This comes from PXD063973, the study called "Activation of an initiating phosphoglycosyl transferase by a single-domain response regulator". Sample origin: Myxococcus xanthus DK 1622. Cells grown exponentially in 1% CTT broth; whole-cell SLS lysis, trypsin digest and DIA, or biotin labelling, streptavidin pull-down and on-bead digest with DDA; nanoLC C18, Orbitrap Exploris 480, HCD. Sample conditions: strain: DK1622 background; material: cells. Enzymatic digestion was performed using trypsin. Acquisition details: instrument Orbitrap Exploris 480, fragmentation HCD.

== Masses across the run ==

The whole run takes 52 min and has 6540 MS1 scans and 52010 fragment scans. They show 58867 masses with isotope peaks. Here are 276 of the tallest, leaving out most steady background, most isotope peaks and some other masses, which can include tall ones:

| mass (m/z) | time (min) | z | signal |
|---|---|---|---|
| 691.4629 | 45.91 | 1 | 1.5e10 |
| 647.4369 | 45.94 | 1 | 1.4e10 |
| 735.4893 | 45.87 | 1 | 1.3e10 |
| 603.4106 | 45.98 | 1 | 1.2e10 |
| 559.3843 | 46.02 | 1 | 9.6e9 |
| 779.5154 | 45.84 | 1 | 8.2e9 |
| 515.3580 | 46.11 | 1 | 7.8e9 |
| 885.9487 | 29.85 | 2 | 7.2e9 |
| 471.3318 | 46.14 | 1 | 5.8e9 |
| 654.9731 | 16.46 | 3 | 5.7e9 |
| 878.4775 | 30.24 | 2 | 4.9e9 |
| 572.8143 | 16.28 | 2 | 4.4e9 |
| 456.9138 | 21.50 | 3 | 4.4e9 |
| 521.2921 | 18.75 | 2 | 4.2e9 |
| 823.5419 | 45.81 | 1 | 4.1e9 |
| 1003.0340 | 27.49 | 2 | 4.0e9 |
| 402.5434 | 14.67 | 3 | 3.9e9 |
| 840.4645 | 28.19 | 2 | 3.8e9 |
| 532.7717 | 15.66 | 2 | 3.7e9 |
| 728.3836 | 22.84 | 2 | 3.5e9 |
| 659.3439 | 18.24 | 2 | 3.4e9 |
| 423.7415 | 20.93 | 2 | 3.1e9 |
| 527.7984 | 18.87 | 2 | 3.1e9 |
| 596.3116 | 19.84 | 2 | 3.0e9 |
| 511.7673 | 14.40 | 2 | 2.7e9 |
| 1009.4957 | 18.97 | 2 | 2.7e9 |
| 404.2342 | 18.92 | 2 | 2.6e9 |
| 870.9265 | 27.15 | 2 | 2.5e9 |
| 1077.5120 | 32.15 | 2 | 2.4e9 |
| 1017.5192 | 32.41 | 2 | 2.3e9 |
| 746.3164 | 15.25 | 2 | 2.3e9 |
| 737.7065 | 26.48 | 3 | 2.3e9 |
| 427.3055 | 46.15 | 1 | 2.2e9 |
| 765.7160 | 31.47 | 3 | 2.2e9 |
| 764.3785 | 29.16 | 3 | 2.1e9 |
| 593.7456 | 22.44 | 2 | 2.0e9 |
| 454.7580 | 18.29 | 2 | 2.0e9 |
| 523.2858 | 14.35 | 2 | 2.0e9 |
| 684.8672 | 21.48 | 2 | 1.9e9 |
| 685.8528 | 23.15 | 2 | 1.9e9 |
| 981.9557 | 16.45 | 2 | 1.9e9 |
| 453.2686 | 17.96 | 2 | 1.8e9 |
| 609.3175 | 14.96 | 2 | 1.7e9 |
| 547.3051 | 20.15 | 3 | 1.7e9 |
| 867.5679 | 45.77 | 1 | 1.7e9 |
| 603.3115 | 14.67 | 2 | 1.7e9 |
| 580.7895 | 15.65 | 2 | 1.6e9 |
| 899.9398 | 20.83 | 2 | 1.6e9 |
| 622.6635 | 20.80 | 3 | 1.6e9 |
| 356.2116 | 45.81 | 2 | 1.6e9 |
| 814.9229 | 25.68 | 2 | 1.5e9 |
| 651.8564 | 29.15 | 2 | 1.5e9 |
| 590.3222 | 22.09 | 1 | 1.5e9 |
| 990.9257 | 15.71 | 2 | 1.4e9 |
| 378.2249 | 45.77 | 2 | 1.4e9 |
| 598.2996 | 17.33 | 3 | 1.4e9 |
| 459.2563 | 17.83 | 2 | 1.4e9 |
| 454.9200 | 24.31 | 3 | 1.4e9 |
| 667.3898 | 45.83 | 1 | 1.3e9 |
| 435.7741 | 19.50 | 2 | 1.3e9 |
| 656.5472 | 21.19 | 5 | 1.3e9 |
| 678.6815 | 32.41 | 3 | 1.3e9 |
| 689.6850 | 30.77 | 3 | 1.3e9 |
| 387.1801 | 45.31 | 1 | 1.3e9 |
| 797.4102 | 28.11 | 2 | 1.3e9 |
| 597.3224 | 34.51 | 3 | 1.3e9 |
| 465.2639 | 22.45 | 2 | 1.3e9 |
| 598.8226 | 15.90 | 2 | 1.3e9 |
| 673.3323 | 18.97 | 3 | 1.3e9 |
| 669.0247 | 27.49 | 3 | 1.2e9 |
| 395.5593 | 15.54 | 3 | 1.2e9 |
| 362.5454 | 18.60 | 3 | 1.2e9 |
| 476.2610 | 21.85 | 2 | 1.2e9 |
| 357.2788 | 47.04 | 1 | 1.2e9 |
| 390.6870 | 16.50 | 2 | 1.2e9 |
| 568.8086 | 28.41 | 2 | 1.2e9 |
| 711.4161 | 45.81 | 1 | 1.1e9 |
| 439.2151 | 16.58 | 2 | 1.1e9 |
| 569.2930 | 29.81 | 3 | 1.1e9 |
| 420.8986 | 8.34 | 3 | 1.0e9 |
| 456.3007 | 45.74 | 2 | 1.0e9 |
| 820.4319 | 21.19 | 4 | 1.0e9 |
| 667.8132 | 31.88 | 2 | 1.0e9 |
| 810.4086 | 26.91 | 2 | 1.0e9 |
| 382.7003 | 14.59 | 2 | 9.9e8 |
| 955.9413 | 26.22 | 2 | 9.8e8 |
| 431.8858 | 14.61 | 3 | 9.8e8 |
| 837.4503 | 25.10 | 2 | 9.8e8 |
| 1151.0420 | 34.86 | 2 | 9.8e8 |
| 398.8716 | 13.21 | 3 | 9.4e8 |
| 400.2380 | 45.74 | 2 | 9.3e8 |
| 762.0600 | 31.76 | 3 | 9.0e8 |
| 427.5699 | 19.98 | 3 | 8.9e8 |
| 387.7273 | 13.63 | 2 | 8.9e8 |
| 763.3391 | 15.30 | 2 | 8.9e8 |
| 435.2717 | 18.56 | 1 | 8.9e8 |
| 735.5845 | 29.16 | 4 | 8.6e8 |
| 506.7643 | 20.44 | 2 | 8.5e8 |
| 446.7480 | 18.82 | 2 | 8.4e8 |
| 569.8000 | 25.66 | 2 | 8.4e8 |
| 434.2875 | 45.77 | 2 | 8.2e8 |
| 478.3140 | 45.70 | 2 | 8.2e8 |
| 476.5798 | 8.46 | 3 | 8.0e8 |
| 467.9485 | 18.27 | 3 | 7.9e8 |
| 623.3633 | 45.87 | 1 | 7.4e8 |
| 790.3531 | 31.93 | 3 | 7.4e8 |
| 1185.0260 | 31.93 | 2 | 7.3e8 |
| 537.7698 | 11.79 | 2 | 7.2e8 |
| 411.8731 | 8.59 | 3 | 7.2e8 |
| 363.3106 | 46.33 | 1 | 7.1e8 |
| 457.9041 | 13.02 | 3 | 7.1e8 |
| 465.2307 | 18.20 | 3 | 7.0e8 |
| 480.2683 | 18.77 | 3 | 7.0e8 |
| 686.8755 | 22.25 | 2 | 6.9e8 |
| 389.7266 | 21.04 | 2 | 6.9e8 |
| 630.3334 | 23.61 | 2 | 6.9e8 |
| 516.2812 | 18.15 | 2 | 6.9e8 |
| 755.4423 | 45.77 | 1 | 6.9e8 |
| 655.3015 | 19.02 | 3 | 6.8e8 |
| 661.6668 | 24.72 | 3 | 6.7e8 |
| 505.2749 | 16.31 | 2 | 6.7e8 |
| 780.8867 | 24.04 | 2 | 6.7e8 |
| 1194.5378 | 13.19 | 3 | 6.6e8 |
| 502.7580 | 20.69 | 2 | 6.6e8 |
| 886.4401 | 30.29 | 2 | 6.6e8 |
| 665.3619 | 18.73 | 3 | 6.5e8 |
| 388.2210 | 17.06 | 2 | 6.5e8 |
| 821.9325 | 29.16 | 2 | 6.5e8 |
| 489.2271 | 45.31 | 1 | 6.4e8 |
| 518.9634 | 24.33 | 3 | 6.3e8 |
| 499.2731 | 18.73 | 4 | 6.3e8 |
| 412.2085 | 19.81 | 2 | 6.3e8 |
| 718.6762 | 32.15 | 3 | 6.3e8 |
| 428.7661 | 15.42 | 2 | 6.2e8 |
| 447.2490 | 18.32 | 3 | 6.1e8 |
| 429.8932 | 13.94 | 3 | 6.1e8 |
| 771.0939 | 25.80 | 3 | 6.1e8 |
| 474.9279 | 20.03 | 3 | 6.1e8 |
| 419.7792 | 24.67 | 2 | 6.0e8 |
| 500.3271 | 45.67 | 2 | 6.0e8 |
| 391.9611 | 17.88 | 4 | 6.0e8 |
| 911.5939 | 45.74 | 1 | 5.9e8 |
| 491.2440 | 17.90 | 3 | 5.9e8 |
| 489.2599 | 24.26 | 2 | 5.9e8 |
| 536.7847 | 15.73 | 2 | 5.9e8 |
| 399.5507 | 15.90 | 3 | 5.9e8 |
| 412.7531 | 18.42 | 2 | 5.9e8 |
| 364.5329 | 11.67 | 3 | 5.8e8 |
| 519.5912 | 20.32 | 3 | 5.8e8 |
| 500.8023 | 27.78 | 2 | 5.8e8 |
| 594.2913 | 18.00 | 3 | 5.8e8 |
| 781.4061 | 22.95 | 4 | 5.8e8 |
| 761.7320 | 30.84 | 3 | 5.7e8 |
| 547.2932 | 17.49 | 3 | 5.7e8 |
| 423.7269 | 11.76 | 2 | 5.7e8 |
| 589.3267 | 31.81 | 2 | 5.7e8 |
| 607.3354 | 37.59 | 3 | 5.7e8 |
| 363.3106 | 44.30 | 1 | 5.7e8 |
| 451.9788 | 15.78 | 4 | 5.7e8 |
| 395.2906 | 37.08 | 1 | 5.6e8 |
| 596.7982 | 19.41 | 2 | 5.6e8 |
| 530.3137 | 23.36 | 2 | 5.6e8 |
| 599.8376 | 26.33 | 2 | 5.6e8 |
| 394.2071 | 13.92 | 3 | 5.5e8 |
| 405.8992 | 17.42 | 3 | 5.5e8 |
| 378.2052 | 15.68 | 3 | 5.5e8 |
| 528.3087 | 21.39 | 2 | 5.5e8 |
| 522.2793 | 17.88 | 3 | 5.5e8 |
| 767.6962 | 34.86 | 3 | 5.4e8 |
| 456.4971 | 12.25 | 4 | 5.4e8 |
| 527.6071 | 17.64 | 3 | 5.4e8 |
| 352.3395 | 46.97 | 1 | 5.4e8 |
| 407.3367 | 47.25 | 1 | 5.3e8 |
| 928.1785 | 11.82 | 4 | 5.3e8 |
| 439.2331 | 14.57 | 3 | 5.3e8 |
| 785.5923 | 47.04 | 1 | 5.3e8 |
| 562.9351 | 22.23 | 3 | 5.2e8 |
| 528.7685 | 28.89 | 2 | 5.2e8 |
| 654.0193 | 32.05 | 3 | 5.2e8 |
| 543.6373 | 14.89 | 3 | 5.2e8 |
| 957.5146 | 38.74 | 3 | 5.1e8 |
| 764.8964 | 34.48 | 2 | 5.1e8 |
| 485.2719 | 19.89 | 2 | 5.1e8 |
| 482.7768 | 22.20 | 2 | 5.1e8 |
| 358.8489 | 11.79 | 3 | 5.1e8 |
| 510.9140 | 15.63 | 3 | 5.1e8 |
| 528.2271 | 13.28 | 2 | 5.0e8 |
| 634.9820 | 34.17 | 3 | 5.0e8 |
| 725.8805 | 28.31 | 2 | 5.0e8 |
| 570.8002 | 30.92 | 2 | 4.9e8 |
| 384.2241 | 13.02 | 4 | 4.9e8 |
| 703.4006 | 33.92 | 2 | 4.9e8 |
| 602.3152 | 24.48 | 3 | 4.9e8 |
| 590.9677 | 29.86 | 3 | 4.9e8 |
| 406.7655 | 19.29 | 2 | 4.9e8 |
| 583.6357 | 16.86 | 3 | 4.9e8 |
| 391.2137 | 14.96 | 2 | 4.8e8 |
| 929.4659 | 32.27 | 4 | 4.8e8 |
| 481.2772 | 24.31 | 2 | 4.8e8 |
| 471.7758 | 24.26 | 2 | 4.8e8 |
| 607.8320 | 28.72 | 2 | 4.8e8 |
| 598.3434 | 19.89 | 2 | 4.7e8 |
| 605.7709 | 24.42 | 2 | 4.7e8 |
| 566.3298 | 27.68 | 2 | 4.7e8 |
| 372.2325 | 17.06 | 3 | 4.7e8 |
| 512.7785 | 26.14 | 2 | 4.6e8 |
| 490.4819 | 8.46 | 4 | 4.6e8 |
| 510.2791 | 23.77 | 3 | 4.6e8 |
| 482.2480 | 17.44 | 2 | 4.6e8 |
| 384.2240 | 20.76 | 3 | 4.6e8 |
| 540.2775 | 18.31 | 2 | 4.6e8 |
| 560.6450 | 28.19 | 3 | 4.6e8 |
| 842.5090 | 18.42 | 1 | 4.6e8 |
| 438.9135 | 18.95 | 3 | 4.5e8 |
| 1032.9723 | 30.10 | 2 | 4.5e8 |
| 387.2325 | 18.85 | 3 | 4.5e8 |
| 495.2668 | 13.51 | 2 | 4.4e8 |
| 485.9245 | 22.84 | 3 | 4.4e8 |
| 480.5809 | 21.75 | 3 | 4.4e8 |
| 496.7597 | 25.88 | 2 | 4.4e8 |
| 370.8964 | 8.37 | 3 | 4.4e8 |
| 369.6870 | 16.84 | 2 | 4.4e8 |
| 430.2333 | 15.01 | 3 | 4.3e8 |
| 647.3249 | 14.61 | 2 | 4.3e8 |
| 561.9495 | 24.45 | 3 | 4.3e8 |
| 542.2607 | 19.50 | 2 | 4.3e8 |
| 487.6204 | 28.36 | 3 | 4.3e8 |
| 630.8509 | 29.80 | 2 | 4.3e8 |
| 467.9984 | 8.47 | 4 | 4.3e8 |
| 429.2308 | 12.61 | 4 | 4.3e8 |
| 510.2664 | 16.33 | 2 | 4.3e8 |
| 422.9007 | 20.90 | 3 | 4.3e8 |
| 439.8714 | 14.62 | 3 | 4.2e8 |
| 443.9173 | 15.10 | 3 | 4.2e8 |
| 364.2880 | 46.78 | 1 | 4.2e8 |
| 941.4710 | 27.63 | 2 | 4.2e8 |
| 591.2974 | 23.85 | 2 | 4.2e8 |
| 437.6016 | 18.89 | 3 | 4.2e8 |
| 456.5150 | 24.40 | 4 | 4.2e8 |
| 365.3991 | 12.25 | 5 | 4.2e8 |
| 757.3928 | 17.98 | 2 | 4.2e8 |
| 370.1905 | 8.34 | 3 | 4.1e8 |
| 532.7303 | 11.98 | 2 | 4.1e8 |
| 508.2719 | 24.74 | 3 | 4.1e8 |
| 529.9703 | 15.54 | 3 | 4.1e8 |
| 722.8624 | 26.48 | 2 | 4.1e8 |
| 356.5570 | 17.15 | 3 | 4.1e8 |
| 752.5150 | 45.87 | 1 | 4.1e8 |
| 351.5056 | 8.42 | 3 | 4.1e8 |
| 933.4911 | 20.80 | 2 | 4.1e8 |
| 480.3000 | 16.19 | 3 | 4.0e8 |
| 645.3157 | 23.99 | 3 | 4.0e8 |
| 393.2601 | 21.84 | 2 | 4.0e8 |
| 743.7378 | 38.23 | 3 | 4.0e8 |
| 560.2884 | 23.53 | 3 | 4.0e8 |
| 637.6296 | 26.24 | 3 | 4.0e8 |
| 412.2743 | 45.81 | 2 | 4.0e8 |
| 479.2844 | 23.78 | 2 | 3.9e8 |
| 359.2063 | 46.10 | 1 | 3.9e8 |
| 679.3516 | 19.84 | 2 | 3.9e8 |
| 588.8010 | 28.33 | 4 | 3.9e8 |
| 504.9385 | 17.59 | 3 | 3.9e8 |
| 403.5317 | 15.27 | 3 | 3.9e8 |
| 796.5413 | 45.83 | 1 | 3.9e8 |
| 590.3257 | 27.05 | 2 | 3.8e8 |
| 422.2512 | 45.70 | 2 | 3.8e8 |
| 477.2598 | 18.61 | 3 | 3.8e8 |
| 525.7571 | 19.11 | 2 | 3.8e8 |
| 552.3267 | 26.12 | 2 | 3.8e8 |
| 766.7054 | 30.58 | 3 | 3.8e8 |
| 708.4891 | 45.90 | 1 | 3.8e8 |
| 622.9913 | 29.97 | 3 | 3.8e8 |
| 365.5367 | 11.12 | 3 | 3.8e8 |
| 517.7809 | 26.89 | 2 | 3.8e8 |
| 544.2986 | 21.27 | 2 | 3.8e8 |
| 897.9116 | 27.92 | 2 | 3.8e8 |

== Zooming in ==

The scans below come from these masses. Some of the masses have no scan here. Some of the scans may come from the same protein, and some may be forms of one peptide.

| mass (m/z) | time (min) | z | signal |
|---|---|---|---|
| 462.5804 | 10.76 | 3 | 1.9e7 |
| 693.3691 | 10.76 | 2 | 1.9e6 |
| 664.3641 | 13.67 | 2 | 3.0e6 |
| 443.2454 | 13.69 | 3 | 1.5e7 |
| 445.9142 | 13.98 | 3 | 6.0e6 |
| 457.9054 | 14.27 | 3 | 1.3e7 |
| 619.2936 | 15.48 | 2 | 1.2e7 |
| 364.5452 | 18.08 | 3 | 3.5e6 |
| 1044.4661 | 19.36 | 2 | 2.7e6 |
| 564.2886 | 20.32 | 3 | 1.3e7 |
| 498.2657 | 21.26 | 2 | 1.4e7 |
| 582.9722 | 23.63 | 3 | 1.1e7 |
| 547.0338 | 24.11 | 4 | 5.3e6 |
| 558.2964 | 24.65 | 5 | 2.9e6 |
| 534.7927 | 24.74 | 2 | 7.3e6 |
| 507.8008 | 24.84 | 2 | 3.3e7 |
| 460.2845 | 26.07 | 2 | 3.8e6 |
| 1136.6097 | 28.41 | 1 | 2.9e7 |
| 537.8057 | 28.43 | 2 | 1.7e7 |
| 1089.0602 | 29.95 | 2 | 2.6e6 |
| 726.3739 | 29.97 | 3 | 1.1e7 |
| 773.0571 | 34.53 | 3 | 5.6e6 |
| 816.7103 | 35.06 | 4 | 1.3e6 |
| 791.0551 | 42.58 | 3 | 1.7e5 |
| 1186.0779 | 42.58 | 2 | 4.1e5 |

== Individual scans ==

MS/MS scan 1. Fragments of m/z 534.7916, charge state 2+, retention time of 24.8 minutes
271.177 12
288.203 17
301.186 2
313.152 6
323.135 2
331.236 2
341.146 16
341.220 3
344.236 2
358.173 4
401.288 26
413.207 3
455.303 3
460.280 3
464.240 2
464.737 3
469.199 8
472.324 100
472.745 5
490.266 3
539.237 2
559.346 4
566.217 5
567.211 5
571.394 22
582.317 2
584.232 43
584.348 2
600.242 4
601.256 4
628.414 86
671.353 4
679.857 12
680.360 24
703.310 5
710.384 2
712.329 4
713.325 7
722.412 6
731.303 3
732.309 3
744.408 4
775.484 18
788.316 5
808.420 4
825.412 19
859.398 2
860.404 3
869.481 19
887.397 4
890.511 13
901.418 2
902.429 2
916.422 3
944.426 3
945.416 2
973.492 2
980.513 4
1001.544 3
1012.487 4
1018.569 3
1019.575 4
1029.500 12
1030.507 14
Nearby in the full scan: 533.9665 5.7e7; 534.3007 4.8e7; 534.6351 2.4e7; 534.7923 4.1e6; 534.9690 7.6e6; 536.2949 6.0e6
Annotated peaks: 869.481 [y7+], 722.412 [y6+], 559.346 [y5+], 980.513 [y8-NH3+], 460.280 [y4+], 490.266 [y8-H2O++], 331.236 [y3+]
Suggested sequence: AQFYVELAK (favoured)
Another precursor seems to contribute: LKPGGEQDFGVAIIR, 3+, precursor 533.97. Ions: 288.203 [y2+], 401.288 [y3+], 472.324 [y4+], 571.394 [y5+], 628.414 [y6+], 710.384 [b7+], 775.484 [y7+], 825.412 [b8+], 890.511 [y8+], 1018.569 [y9+], 1029.500 [b10+]

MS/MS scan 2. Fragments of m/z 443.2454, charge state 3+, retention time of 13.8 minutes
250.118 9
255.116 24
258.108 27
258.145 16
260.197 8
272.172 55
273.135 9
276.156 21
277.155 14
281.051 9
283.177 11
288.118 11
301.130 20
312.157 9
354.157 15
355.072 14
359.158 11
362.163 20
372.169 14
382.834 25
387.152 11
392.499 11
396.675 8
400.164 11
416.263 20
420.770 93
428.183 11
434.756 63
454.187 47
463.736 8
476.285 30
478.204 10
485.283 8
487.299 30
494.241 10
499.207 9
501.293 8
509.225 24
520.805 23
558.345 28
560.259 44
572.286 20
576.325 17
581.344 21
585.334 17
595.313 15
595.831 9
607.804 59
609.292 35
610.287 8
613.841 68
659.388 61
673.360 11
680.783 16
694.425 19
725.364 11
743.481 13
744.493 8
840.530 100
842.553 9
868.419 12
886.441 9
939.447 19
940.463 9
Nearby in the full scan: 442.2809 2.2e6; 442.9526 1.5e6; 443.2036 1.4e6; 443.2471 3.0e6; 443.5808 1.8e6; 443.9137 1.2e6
Annotated peaks: 840.530 [y8+], 420.770 [y8++], 613.841 [y12++], 476.285 [y9-H2O++], 258.108 [internal GEA], 520.805 [y10++], 581.344 [internal PGKANL], 576.325 [y11-H2O++], 585.334 [y11++], 743.481 [y7+], 359.158 [b4+], 283.177 [internal PGK], 288.118 [b3+], 387.152 [internal GEAE], 485.283 [y9++], 260.197 [y2+]
Suggested sequence: TGEAEPGKANLLK (secure)

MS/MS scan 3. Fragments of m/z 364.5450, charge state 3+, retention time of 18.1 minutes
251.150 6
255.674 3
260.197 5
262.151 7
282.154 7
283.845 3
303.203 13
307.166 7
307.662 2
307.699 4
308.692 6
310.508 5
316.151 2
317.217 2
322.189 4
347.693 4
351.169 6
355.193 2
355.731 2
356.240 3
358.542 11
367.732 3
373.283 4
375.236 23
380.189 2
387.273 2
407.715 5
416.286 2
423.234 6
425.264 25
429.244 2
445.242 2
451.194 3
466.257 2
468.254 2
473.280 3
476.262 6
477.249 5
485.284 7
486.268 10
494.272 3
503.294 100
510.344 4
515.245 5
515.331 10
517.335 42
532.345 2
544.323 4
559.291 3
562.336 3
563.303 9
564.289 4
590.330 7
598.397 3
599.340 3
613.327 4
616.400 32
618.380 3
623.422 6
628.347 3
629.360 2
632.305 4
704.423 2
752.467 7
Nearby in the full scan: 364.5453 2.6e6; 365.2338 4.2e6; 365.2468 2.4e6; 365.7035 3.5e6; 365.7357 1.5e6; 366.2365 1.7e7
Annotated peaks: 425.264 [y7++], 358.542 [prec-H2O+++], 752.467 [y6+], 623.422 [y5+], 351.169 [b6-H2O++], 260.197 [y2+], 407.715 [b7-H2O++], 510.344 [y4+], 373.283 [y3+], 255.674 [y4++], 451.194 [b4-H2O+], 473.280 [y8-H2O++], 283.845 [y7+++], 367.732 [y6-H2O++]
Suggested sequence: QNPELHLIK (secure)

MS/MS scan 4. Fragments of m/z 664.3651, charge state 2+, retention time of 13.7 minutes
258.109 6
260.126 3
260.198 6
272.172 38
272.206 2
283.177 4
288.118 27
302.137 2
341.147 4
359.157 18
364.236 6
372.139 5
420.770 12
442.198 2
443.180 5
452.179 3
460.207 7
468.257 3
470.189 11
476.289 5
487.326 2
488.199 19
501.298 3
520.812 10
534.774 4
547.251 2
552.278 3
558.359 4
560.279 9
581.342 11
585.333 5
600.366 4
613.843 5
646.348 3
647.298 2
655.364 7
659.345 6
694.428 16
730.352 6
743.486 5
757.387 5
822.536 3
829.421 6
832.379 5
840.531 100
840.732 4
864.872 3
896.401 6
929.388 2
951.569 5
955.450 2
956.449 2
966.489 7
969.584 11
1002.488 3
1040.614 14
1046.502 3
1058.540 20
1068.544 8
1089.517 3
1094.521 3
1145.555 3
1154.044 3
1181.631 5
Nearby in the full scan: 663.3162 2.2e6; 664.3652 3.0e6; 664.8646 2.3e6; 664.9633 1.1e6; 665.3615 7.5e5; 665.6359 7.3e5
The same neutral mass as scan 2, in a different charge state and at about the same time. The peaks in common include scan 2's b4+, y2+, y7+, y8+, y8++, y10++, y11++ and y12++.
Annotated peaks: 840.531 [y8+], 288.118 [b3+], 488.199 [b5+], 359.157 [b4+], 1040.614 [y10+], 420.770 [y8++], 969.584 [y9+], 470.189 [b5-H2O+], 581.342 [internal PGKANL], 520.812 [y10++], 1068.544 [b11+], 460.207 [a5+], 655.364 [prec-H2O++], 258.109 [internal GEA], 260.198 [y2+], 585.333 [y11++], 743.486 [y7+], 613.843 [y12++], 1181.631 [b12+], 476.289 [y9-H2O++], 951.569 [y9-H2O+], 341.147 [b4-H2O+], 283.177 [internal PGK], 558.359 [y5+], 534.774 [b11++], 468.257 [internal PGKAN], 260.126 [a3+], 956.449 [b10+ isotope], 955.450 [b10+], 487.326 [y4+]
Suggested sequence: TGEAEPGKANLLK (secure)

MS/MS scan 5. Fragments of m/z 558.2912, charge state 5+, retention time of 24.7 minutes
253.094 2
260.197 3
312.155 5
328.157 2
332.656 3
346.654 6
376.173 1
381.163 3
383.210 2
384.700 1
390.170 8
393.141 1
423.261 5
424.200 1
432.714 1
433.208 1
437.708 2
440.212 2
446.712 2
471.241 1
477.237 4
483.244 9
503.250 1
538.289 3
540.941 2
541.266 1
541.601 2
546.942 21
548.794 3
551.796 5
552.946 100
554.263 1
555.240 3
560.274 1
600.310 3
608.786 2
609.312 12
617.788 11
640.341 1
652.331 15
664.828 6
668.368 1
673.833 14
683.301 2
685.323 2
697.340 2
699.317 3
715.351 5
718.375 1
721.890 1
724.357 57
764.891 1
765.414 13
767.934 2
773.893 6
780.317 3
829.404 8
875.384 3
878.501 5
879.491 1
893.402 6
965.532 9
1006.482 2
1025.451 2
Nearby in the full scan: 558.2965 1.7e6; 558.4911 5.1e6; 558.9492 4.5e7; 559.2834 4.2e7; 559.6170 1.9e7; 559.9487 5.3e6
Annotated peaks: 260.197 [y2+], 767.934 [y13++]
Suggested sequence: TEMLKSEETGFSLDKQNPELHLIK (uncertain)
Another precursor seems to contribute: QVTEDHSLLNDYLK, 3+, precursor 558.95. Ions: 423.261 [y3+], 538.289 [y4+], 652.331 [y5+], 765.414 [y6+], 878.501 [y7+], 965.532 [y8+]

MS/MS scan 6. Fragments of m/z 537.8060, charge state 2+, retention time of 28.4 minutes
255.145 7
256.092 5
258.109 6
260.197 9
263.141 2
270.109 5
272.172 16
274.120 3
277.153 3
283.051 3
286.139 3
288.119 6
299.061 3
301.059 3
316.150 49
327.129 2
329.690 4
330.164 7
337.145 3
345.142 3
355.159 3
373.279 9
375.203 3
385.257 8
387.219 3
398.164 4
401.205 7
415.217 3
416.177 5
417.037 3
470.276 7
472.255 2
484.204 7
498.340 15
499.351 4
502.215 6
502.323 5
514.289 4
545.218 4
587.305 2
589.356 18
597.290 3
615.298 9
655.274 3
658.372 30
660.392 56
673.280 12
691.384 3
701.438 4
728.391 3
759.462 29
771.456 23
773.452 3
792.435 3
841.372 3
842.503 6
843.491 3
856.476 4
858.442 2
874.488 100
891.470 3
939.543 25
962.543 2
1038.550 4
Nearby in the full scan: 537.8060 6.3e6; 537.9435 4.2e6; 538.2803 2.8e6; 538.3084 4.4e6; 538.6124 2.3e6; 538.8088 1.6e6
Annotated peaks: 874.488 [y8+], 660.392 [y6+], 316.150 [b3+], 759.462 [y7+], 589.356 [y5+], 260.197 [y2+], 373.279 [y3+], 401.205 [internal ASEL], 330.164 [internal SEL], 288.119 [internal ASE], 270.109 [internal ASE-H2O], 502.323 [y4+], 856.476 [y8-H2O+], 286.139 [internal DVA], 415.217 [b4+]
Suggested sequence: SLDVASELLK (secure)
Another precursor seems to contribute: AADSAEQPALC[+57.0215]LIPR, 3+, precursor 537.94. Ions: 258.109 [b3+], 272.172 [y2+], 345.142 [b4+], 385.257 [y3+], 416.177 [b5+], 498.340 [y4+], 545.218 [b6+], 658.372 [y5+], 673.280 [b7+], 771.456 [y6+], 841.372 [b9+], 939.543 [y8+]

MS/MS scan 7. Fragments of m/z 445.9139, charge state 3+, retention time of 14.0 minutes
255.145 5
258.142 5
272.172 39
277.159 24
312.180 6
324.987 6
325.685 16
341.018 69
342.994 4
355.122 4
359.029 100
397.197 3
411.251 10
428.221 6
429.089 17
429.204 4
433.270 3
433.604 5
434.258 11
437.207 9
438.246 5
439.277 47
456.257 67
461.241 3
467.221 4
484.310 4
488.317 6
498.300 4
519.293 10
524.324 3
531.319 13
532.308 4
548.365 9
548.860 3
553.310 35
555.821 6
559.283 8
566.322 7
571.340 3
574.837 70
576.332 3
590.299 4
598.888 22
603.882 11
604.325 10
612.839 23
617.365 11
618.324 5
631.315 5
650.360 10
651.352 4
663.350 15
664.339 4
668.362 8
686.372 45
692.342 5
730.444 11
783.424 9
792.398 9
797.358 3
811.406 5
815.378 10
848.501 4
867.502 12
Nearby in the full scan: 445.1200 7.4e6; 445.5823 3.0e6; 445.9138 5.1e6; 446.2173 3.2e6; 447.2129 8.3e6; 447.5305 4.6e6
Annotated peaks: 456.257 [y4+], 686.372 [b6+], 272.172 [y2+], 553.310 [y5+], 277.159 [y5++], 325.685 [y6++], 650.360 [y6+], 604.325 [y11++], 783.424 [b7+], 668.362 [b6-H2O+], 438.246 [y4-H2O+], 255.145 [y2-NH3+], 484.310 [b4+], 571.340 [b5+]
Suggested sequence: KLLESDPPPSPR (secure)

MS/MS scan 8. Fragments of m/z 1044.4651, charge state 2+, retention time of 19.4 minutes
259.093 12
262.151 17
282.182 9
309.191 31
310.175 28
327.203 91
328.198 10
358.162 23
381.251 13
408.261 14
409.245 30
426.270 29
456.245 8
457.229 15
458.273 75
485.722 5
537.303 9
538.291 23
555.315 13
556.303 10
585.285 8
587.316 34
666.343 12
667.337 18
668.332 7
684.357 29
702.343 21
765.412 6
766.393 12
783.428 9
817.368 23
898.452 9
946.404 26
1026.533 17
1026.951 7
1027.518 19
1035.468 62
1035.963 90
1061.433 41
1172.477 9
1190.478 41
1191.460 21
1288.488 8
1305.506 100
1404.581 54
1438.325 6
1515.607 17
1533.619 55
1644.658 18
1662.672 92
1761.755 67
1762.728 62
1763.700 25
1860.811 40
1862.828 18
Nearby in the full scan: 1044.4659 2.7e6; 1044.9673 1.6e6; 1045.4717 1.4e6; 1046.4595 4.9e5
Annotated peaks: 1305.506 [y11+], 1662.672 [y14+], 327.203 [b3+], 1035.963 [prec-NH3++], 458.273 [y4+], 1035.468 [prec-H2O++], 1533.619 [y13+], 1404.581 [y12+], 1061.433 [y9+], 1190.478 [y10+], 1860.811 [y16+], 587.316 [y5+], 309.191 [b3-H2O+], 409.245 [b4-NH3+], 684.357 [b6+], 426.270 [b4+], 310.175 [b3-NH3+], 946.404 [y8+], 817.368 [y7+], 358.162 [internal VEE], 538.291 [b5-NH3+], 702.343 [y6+], 667.337 [b6-NH3+], 1644.658 [y14-H2O+], 262.151 [y2+], 1515.607 [y13-H2O+], 457.229 [internal VVEE], 408.261 [b4-H2O+], 555.315 [b5+], 766.393 [b7-NH3+], 259.093 [internal EE], 666.343 [b6-H2O+], 898.452 [b8+], 783.428 [b7+], 537.303 [b5-H2O+], 1172.477 [y10-H2O+], 1288.488 [y11-NH3+], 765.412 [b7-H2O+]
Suggested sequence: QVVVEEVDEDEDDEPVSR (secure)

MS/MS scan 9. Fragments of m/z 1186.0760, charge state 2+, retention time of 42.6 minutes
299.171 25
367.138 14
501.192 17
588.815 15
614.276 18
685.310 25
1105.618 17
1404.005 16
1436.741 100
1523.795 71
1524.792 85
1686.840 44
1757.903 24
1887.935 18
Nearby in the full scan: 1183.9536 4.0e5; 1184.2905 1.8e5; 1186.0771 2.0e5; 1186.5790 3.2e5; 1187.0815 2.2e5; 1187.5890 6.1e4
Annotated peaks: 1436.741 [y12+], 1524.792 [y13+ isotope], 1523.795 [y13+], 1686.840 [y14+], 299.171 [b3+], 685.310 [b7+], 1757.903 [y15+], 614.276 [b6+]
Suggested sequence: ALNADEAYSPAYYFYATLLSK (probable)

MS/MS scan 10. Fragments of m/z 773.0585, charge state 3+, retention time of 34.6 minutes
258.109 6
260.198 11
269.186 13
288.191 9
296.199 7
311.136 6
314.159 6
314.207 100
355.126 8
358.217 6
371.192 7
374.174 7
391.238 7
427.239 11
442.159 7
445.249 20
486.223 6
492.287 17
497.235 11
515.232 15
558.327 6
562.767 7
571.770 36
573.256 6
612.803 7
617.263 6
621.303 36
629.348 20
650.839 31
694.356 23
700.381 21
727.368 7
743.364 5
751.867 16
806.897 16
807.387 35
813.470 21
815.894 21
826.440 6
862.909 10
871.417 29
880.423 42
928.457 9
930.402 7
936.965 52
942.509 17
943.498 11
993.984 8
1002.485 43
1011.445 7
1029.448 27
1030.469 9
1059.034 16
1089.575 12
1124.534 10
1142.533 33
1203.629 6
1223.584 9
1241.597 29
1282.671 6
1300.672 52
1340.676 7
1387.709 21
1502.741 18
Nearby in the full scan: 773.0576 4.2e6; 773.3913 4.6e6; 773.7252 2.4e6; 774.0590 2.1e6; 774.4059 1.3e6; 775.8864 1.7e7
Annotated peaks: 314.207 [b3+], 1300.672 [y11+], 936.965 [y16++], 1002.485 [y17++], 880.423 [y15++], 807.387 [y14-NH3++], 650.839 [y11++], 871.417 [y15-H2O++], 694.356 [y12++], 700.381 [y6+], 1387.709 [y12+], 815.894 [y14++], 813.470 [y7+], 445.249 [b4+], 629.348 [y5+], 1502.741 [y13+], 492.287 [y4+], 942.509 [y8+], 806.897 [y14-H2O++], 1059.034 [y18++], 751.867 [y13++], 1089.575 [y9+], 427.239 [b4-H2O+], 260.198 [y2+], 928.457 [y16-NH3++], 993.984 [y17-NH3++], 296.199 [b3-H2O+], 374.174 [internal MLE], 371.192 [internal LEQ], 391.238 [y3+], 358.217 [internal LLM], 1203.629 [y10+], 558.327 [b5+], 1282.671 [y11-H2O+], 486.223 [internal LEQD], 258.109 [internal EQ], 743.364 [y13-NH3++]
Suggested sequence: SLLMLEQDSPNFELAHTMLK (secure)

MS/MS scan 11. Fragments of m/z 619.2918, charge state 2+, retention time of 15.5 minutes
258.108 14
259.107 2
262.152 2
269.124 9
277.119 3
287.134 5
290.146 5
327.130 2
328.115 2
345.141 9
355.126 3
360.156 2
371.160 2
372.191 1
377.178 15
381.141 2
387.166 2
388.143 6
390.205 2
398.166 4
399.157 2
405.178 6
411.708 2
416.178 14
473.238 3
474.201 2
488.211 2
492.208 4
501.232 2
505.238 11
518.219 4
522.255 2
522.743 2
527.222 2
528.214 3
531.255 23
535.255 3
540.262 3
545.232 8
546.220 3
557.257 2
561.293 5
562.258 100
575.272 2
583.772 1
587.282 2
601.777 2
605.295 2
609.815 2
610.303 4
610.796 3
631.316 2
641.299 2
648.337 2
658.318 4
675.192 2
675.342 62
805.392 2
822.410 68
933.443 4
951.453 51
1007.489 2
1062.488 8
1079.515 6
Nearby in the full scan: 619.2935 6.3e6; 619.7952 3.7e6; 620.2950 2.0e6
Annotated peaks: 562.258 [y5+], 822.410 [y7+], 675.342 [y6+], 951.453 [y8+], 531.255 [y9-H2O++], 377.178 [y3+], 258.108 [internal QE], 416.178 [b4+], 505.238 [y4+], 269.124 [b3-H2O+], 345.141 [internal SQE], 545.232 [b5-H2O+], 1062.488 [y9-NH3+], 1079.515 [y9+], 405.178 [internal QEF], 388.143 [internal GQSD], 287.134 [b3+], 290.146 [y2+], 658.318 [b6-H2O+], 933.443 [y8-H2O+], 398.166 [b4-H2O+], 492.208 [internal SQEF], 546.220 [b5-NH3+], 540.262 [y9++], 277.119 [internal EF], 805.392 [y7-NH3+], 327.130 [internal SQE-H2O], 387.166 [internal QEF-H2O], 411.708 [y7++], 259.107 [internal EF-H2O], 488.211 [y4-NH3+], 390.205 [internal EFL], 372.191 [internal EFL-H2O], 583.772 [y10++]
Suggested sequence: ASQEFLGQSDR (secure)

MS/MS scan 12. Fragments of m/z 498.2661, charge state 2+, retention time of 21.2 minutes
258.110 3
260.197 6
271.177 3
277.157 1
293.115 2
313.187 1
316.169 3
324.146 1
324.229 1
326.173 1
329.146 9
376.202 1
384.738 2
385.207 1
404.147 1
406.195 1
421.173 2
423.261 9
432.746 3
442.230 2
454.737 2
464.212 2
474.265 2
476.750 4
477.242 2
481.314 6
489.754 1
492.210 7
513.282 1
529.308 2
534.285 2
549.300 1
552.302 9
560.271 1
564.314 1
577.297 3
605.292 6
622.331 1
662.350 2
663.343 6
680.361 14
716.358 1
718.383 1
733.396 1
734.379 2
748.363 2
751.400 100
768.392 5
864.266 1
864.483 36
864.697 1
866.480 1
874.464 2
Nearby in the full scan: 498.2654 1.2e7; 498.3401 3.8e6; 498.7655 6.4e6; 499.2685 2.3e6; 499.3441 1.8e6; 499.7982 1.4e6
Annotated peaks: 751.400 [y6+], 864.483 [y7+], 680.361 [y5+], 329.146 [internal AQE], 552.302 [y4+], 423.261 [y3+], 492.210 [internal AQEY], 260.197 [y2+], 316.169 [b3+], 432.746 [y7++], 258.110 [internal QE], 662.350 [y5-H2O+], 421.173 [internal QEY], 734.379 [y6-NH3+], 442.230 [internal LAQE], 293.115 [internal EY], 376.202 [y6++], 489.754 [prec-NH3++], 313.187 [internal LAQ], 277.157 [internal YL], 733.396 [y6-H2O+], 406.195 [internal EYL]
Suggested sequence: MLAQEYLK (secure)

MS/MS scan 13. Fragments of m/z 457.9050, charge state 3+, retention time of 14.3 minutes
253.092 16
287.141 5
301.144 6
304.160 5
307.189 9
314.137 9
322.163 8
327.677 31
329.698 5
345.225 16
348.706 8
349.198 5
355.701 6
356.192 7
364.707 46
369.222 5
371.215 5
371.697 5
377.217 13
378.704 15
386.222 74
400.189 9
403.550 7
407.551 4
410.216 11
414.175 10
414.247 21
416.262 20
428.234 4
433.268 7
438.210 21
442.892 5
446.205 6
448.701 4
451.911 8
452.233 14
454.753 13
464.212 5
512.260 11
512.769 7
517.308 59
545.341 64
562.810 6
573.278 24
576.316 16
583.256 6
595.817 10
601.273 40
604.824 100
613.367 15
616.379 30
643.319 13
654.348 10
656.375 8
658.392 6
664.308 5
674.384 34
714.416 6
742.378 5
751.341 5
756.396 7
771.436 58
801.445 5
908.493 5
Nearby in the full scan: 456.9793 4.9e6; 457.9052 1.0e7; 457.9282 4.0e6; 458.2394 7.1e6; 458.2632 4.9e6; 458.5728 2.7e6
Annotated peaks: 604.824 [y11++], 386.222 [y7++], 545.341 [y5+], 771.436 [y7+], 601.273 [b5+], 674.384 [y6+], 573.278 [a5+], 438.210 [internal GKDH], 345.225 [y3+], 253.092 [internal DH], 576.316 [y10++], 452.233 [prec-NH3+++], 377.217 [y7-H2O++], 454.753 [y8++], 512.260 [y9++], 595.817 [y11-H2O++], 314.137 [internal PES], 656.375 [y6-H2O+], 403.550 [y11+++], 583.256 [b5-H2O+], 446.205 [b4-H2O+], 301.144 [b5++], 464.212 [b4+], 908.493 [y8+], 448.701 [b8-H2O++]
Suggested sequence: YGKDHPESLLGR (secure)
Another precursor seems to contribute: DRKNEIVTGIAR, 3+, precursor 457.93. Ions: 416.262 [y4+], 517.308 [y5+], 616.379 [y6+], 643.319 [b5+], 756.396 [b6+]

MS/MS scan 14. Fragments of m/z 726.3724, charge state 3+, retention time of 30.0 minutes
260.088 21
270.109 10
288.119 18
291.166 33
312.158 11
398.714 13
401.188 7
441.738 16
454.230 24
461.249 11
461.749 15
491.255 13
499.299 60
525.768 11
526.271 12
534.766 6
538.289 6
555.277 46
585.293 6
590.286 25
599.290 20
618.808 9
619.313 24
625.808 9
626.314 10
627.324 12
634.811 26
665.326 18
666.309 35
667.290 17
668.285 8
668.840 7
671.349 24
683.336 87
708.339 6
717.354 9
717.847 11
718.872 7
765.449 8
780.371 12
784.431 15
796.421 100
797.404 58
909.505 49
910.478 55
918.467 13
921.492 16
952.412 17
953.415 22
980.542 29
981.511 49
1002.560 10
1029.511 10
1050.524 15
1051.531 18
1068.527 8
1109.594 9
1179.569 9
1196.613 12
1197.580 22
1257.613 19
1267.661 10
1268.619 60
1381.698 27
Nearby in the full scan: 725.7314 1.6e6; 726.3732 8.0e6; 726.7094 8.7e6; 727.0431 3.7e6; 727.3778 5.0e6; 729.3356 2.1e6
Annotated peaks: 796.421 [y7+], 683.336 [y6+], 1268.619 [b13+], 981.511 [b10+], 909.505 [y8+], 555.277 [y5+], 666.309 [y6-NH3+], 291.166 [y3+], 980.542 [y9+], 1381.698 [b14+], 634.811 [b13++], 590.286 [b12-H2O++], 454.230 [y4+], 1197.580 [b12+], 260.088 [b3+], 599.290 [b12++], 288.119 [internal ASE], 1051.531 [b11-H2O+ isotope], 665.326 [y6-H2O+], 1050.524 [b11-H2O+], 398.714 [y7++], 491.255 [b10++], 526.271 [b11-H2O++ isotope], 1196.613 [y11+], 525.768 [b11-H2O++], 626.314 [b13-H2O++ isotope], 270.109 [internal ASE-H2O], 1267.661 [y12+], 1179.569 [b12-H2O+], 625.808 [b13-H2O++], 1109.594 [y10+], 1068.527 [b11+], 534.766 [b11++]
Suggested sequence: SGDLSSHLIASEALIQTYSGK (secure)

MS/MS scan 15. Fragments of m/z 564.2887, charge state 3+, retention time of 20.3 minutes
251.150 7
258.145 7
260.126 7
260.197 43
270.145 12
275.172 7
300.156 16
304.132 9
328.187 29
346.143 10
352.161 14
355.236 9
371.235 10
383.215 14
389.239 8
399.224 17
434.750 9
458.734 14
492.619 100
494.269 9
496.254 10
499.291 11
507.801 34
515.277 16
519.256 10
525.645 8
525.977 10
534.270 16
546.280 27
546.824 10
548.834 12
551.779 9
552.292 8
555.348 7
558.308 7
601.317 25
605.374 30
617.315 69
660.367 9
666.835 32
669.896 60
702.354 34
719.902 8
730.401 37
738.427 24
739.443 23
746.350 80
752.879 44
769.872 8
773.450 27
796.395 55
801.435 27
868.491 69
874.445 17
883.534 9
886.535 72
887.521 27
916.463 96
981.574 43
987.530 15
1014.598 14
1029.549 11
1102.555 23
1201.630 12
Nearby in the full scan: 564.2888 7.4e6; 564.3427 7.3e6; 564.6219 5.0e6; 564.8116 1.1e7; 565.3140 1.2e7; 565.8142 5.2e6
Annotated peaks: 746.350 [y6+], 796.395 [y14++], 752.879 [y13++], 702.354 [y12++], 666.835 [y11++], 328.187 [internal VDL], 601.317 [y10++], 1102.555 [y9+], 874.445 [y7+], 534.270 [y4+], 987.530 [y8+], 1201.630 [y10+], 270.145 [b3-H2O+], 346.143 [internal MVD], 494.269 [y8++], 551.779 [y9++], 304.132 [internal TAM], 258.145 [y2-NH3+], 275.172 [y2+], 260.126 [internal STA]
Suggested sequence: VSTAMVDLKPDMQQK (secure)
Another precursor seems to contribute: IQILRDELK, 2+, precursor 564.34. Ions: 260.197 [y2+], 355.236 [b3+], 389.239 [y3+], 660.367 [y5+], 739.443 [b6+], 773.450 [y6+], 868.491 [b7+], 886.535 [y7+], 981.574 [b8+], 1014.598 [y8+]

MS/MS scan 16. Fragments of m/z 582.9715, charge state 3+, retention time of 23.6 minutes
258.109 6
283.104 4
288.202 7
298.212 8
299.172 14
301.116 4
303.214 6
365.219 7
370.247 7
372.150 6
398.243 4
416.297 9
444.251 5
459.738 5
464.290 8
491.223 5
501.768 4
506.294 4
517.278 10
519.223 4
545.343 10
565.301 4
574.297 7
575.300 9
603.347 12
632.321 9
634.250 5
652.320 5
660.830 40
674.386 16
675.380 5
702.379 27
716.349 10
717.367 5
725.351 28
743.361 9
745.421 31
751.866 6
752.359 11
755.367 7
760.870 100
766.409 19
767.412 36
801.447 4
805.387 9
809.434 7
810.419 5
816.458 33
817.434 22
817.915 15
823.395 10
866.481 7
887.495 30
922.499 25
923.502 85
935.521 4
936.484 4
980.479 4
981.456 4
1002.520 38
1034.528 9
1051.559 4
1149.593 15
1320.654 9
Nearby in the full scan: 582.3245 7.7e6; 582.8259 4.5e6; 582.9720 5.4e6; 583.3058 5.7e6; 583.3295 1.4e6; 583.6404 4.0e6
Annotated peaks: 760.870 [y14++], 660.830 [y12++], 1002.520 [y9+], 816.458 [y7+], 745.421 [y6+], 887.495 [y8+], 725.351 [y13++], 674.386 [y5+], 1149.593 [y10+], 752.359 [y14-NH3++], 545.343 [y4+], 716.349 [y13-H2O++], 416.297 [y3+], 575.300 [y10++], 1320.654 [y12+], 632.321 [y11++], 298.212 [b3+], 372.150 [internal AEGN], 258.109 [internal AEG], 303.214 [y2+], 751.866 [y14-H2O++], 444.251 [y8++], 652.320 [y12-NH3++], 301.116 [internal EGN], 501.768 [y9++], 283.104 [internal EGN-H2O]
Suggested sequence: LLAEGNFDAAAEEIRK (secure)
Another precursor seems to contribute: LQGVYSVERI, 2+, precursor 582.32. Ions: 288.202 [y2+], 299.172 [b3+], 398.243 [b4+], 603.347 [y5+], 766.409 [y6+], 922.499 [y8+]

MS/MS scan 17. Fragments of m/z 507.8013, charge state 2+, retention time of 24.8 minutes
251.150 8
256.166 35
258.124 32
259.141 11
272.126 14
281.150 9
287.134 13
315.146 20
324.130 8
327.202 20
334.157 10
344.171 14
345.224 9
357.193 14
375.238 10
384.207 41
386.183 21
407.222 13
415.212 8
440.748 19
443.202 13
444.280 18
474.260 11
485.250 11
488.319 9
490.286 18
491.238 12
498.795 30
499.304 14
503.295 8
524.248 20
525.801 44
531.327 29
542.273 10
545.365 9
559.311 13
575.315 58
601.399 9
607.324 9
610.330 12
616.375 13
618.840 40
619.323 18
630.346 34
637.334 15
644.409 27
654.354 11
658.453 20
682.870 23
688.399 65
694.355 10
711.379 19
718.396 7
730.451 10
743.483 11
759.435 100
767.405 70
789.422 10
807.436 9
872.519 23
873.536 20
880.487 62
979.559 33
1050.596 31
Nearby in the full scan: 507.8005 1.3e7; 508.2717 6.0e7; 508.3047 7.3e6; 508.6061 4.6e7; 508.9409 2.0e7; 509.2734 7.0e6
Annotated peaks: 759.435 [y7+], 688.399 [y6+], 575.315 [y5+], 256.166 [b3+], 498.795 [prec-H2O++], 872.519 [y8+], 327.202 [b4+], 345.224 [y3+]
Suggested sequence: AAIALTELGR (secure)
Another precursor seems to contribute: TGGAWAVIHADSLPK, 3+, precursor 508.27. Ions: 287.134 [b4+], 444.280 [y4+], 559.311 [y5+], 630.346 [y6+], 767.405 [y7+], 880.487 [y8+], 979.559 [y9+], 1050.596 [y10+]

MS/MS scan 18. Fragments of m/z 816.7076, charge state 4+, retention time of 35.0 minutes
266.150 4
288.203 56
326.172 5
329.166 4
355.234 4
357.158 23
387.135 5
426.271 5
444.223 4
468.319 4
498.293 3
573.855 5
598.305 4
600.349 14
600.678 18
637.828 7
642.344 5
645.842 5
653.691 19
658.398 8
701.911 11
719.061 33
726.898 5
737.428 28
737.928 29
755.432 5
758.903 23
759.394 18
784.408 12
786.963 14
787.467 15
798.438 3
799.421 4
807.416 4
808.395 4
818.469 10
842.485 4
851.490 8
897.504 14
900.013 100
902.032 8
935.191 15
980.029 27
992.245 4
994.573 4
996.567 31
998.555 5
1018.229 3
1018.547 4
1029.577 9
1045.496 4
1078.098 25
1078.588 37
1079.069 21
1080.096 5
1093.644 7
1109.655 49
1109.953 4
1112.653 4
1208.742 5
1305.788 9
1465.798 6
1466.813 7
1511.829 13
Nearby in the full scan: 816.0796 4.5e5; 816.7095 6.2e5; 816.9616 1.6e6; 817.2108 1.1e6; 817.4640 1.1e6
Annotated peaks: 900.013 [y17++], 288.203 [y2+], 1109.655 [b11+], 719.061 [y20+++], 996.567 [b10+], 737.928 [y14++ isotope], 737.428 [y14++], 980.029 [y18++], 1078.098 [y20++], 357.158 [internal PVC[+57.0215]], 653.691 [y18+++], 600.678 [y17+++ isotope], 787.467 [y15++ isotope], 600.349 [y17+++], 786.963 [y15++], 897.504 [b9+], 701.911 [y13++], 1029.577 [y19++], 1305.788 [b13+], 851.490 [y16++], 658.398 [y12++], 1466.813 [b14+ isotope], 1465.798 [b14+], 326.172 [internal PEV], 387.135 [internal C[+57.0215]PE], 355.234 [b4+], 468.319 [b5+], 842.485 [y16-H2O++]
Suggested sequence: VLAALADKDVIPVC[+57.0215]PEVASGLPVPRPPVDLR (probable)

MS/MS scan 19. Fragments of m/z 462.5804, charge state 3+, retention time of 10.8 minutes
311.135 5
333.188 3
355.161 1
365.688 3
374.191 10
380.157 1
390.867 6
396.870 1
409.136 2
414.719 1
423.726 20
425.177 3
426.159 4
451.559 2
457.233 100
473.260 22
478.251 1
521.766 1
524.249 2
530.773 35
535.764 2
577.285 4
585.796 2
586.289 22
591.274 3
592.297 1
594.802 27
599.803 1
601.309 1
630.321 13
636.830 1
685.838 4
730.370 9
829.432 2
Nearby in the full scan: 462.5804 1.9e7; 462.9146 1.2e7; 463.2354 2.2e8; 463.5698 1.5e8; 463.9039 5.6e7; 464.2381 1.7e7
Annotated peaks: 730.370 [y6+], 365.688 [y6++], 829.432 [y7+], 601.309 [y11++], 636.830 [y12++], 592.297 [y11-H2O++]
Suggested sequence: LAEATAVPQDKDK (probable)

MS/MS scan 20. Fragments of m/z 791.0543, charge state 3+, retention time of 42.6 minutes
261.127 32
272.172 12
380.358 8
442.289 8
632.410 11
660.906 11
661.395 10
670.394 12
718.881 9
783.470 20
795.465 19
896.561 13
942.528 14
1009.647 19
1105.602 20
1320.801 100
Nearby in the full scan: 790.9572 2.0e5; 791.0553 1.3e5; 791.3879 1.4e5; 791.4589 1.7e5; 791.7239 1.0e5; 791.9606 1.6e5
Annotated peaks: 1105.602 [y9+], 795.465 [y7+], 942.528 [y8+], 718.881 [y12++]
Suggested sequence: ALNADEAYSPAYYFYATLLSK (probable)
Another precursor seems to contribute: LM[+15.9949]PDVLLLDLGLPR, 2+, precursor 790.96. Ions: 261.127 [b2+], 272.172 [y2+], 670.394 [y6+], 896.561 [y8+], 1009.647 [y9+], 1320.801 [y12+]

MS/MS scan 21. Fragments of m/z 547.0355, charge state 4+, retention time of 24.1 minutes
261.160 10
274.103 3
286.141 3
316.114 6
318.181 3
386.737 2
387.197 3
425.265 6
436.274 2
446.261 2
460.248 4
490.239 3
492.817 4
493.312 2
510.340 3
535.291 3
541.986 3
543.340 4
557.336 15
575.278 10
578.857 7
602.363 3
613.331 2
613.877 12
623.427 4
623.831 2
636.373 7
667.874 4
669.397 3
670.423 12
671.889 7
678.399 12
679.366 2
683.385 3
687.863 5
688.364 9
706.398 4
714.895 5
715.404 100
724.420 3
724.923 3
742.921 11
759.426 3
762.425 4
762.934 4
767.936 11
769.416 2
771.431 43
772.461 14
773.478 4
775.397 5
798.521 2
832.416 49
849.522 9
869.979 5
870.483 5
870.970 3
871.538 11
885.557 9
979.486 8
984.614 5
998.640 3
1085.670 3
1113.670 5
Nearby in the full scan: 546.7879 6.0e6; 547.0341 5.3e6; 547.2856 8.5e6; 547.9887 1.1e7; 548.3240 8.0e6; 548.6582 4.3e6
Compared with scan 3, the neutral mass is about 1093.50 Da heavier. Recurring here: scan 3's y4+, y5+ and y7++.
Annotated peaks: 767.936 [y13++], 849.522 [y7+], 425.265 [y7++], 870.483 [y15++ isotope], 869.979 [y15++], 623.427 [y5+], 667.874 [y11++], 724.923 [y12++ isotope], 759.426 [y13-NH3++], 724.420 [y12++], 510.340 [y4+], 493.312 [y4-NH3+]
Suggested sequence: SEETGFSLDKQNPELHLIK (probable)
Another precursor seems to contribute: LFGSIDAVDR, 2+, precursor 546.79. Ions: 261.160 [b2+], 318.181 [b3+], 575.278 [y5+], 688.364 [y6+], 775.397 [y7+], 832.416 [y8+], 979.486 [y9+]

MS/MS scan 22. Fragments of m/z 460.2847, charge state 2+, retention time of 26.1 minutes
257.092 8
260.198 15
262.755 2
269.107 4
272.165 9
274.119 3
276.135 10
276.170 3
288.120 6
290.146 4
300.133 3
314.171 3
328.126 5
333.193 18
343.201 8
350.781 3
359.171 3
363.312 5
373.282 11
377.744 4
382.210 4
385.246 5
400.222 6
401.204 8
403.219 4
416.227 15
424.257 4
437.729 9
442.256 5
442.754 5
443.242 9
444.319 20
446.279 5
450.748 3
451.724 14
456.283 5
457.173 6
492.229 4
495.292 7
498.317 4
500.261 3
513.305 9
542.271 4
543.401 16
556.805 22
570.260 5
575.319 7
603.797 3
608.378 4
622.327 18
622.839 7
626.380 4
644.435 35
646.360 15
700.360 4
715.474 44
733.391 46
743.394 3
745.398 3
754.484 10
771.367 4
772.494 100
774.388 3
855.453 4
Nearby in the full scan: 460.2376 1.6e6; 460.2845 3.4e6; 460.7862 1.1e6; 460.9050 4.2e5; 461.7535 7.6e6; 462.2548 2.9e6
Annotated peaks: 772.494 [y8+], 715.474 [y7+], 644.435 [y6+], 444.319 [y4+], 260.198 [y2+], 373.282 [y3+], 276.135 [b3+], 754.484 [y8-H2O+], 343.201 [internal ATVA], 385.246 [internal TVAL], 377.744 [y8-H2O++], 359.171 [b4-H2O+]
Suggested sequence: FGATVALLK (secure)

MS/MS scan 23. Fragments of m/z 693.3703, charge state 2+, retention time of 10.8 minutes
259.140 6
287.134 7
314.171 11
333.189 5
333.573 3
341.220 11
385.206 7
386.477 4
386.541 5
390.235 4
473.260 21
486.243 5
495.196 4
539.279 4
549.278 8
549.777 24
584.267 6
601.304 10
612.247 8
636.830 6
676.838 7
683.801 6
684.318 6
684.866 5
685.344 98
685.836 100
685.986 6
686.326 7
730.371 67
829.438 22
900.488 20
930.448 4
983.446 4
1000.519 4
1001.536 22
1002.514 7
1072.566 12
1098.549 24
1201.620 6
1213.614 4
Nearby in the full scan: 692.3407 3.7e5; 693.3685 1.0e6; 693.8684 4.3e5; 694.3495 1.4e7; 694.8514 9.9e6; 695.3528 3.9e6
Same neutral mass as scan 19, at another charge and at about the same time. Recurring here: scan 19's y6+, y7+, y11++ and y12++.
Annotated peaks: 730.371 [y6+], 1001.536 [y9+], 829.438 [y7+], 900.488 [y8+], 1072.566 [y10+], 314.171 [b3+], 601.304 [y11++], 385.206 [b4+], 636.830 [y12++], 584.267 [internal PQDKD], 1201.620 [y11+], 684.866 [prec-NH3++], 539.279 [b6-H2O+], 390.235 [y3+]
Suggested sequence: LAEATAVPQDKDK (secure)

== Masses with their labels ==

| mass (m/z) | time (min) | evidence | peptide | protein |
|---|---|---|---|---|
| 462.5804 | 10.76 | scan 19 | LAEATAVPQDKDK | Tetratricopeptide repeat protein (Q1D1K3) |
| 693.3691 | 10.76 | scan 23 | LAEATAVPQDKDK | Tetratricopeptide repeat protein (Q1D1K3) |
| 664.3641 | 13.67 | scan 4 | TGEAEPGKANLLK | Tetratricopeptide repeat protein (Q1D1K3) |
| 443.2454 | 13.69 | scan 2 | TGEAEPGKANLLK | Tetratricopeptide repeat protein (Q1D1K3) |
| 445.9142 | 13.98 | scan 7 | KLLESDPPPSPR | Tetratricopeptide repeat protein (Q1D1K3) |
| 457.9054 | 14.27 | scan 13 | YGKDHPESLLGR | Tetratricopeptide repeat protein (Q1D1K3) |
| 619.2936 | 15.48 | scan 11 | ASQEFLGQSDR | Tetratricopeptide repeat protein (Q1D1K3) |
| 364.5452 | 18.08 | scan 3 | QNPELHLIK | Tetratricopeptide repeat protein (Q1D1K3) |
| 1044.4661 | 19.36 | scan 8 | QVVVEEVDEDEDDEPVSR | Tetratricopeptide repeat protein (Q1D1K3) |
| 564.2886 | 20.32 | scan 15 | VSTAMVDLKPDMQQK | Tetratricopeptide repeat protein (Q1D1K3) |
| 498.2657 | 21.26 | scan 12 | MLAQEYLK | Tetratricopeptide repeat protein (Q1D1K3) |
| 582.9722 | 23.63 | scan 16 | LLAEGNFDAAAEEIRK | Tetratricopeptide repeat protein (Q1D1K3) |
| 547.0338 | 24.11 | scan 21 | SEETGFSLDKQNPELHLIK | Tetratricopeptide repeat protein (Q1D1K3) |
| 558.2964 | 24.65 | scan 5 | TEMLKSEETGFSLDKQNPELHLIK (uncertain) | Tetratricopeptide repeat protein (Q1D1K3), if the peptide is right |
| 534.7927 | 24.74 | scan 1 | AQFYVELAK (uncertain) | Tetratricopeptide repeat protein (Q1D1K3), if the peptide is right |
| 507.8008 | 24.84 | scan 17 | AAIALTELGR | Tetratricopeptide repeat protein (Q1D1K3) |
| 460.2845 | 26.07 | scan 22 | FGATVALLK | Uncharacterized protein (Q1D8V7) |
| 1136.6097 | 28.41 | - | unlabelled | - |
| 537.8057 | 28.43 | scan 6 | SLDVASELLK | Tetratricopeptide repeat protein (Q1D1K3) |
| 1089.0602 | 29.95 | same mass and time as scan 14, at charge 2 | SGDLSSHLIASEALIQTYSGK | Tetratricopeptide repeat protein (Q1D1K3) |
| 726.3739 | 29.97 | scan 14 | SGDLSSHLIASEALIQTYSGK | Tetratricopeptide repeat protein (Q1D1K3) |
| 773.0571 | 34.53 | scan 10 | SLLMLEQDSPNFELAHTMLK | Tetratricopeptide repeat protein (Q1D1K3) |
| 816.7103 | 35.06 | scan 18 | VLAALADKDVIPVC[+57.0215]PEVASGLPVPRPPVDLR | Uncharacterized protein (Q1D8V7) |
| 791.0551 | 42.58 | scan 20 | ALNADEAYSPAYYFYATLLSK | Tetratricopeptide repeat protein (Q1D1K3) |
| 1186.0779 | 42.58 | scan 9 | ALNADEAYSPAYYFYATLLSK | Tetratricopeptide repeat protein (Q1D1K3) |

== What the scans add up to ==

- Scans 2, 3, 4, 6, 7, 8, 9, 10, 11, 12, 13, 14, 15, 16, 17, 19, 20, 21 and 23: 16 peptides of Tetratricopeptide repeat protein (MXAN_5319, Q1D1K3). These scans cover residues 162-174, 274-291, 336-345, 407-427, 513-556, 572-599, 607-625, 629-644, 749-769, 787-807 and 817-824 of its 841 residues. Scans 1 and 5 may belong here too.
- Scans 18 and 22: 2 peptides of Uncharacterized protein (MXAN_2699, Q1D8V7). These scans cover residues 25-55 and 96-104 of its 145 residues.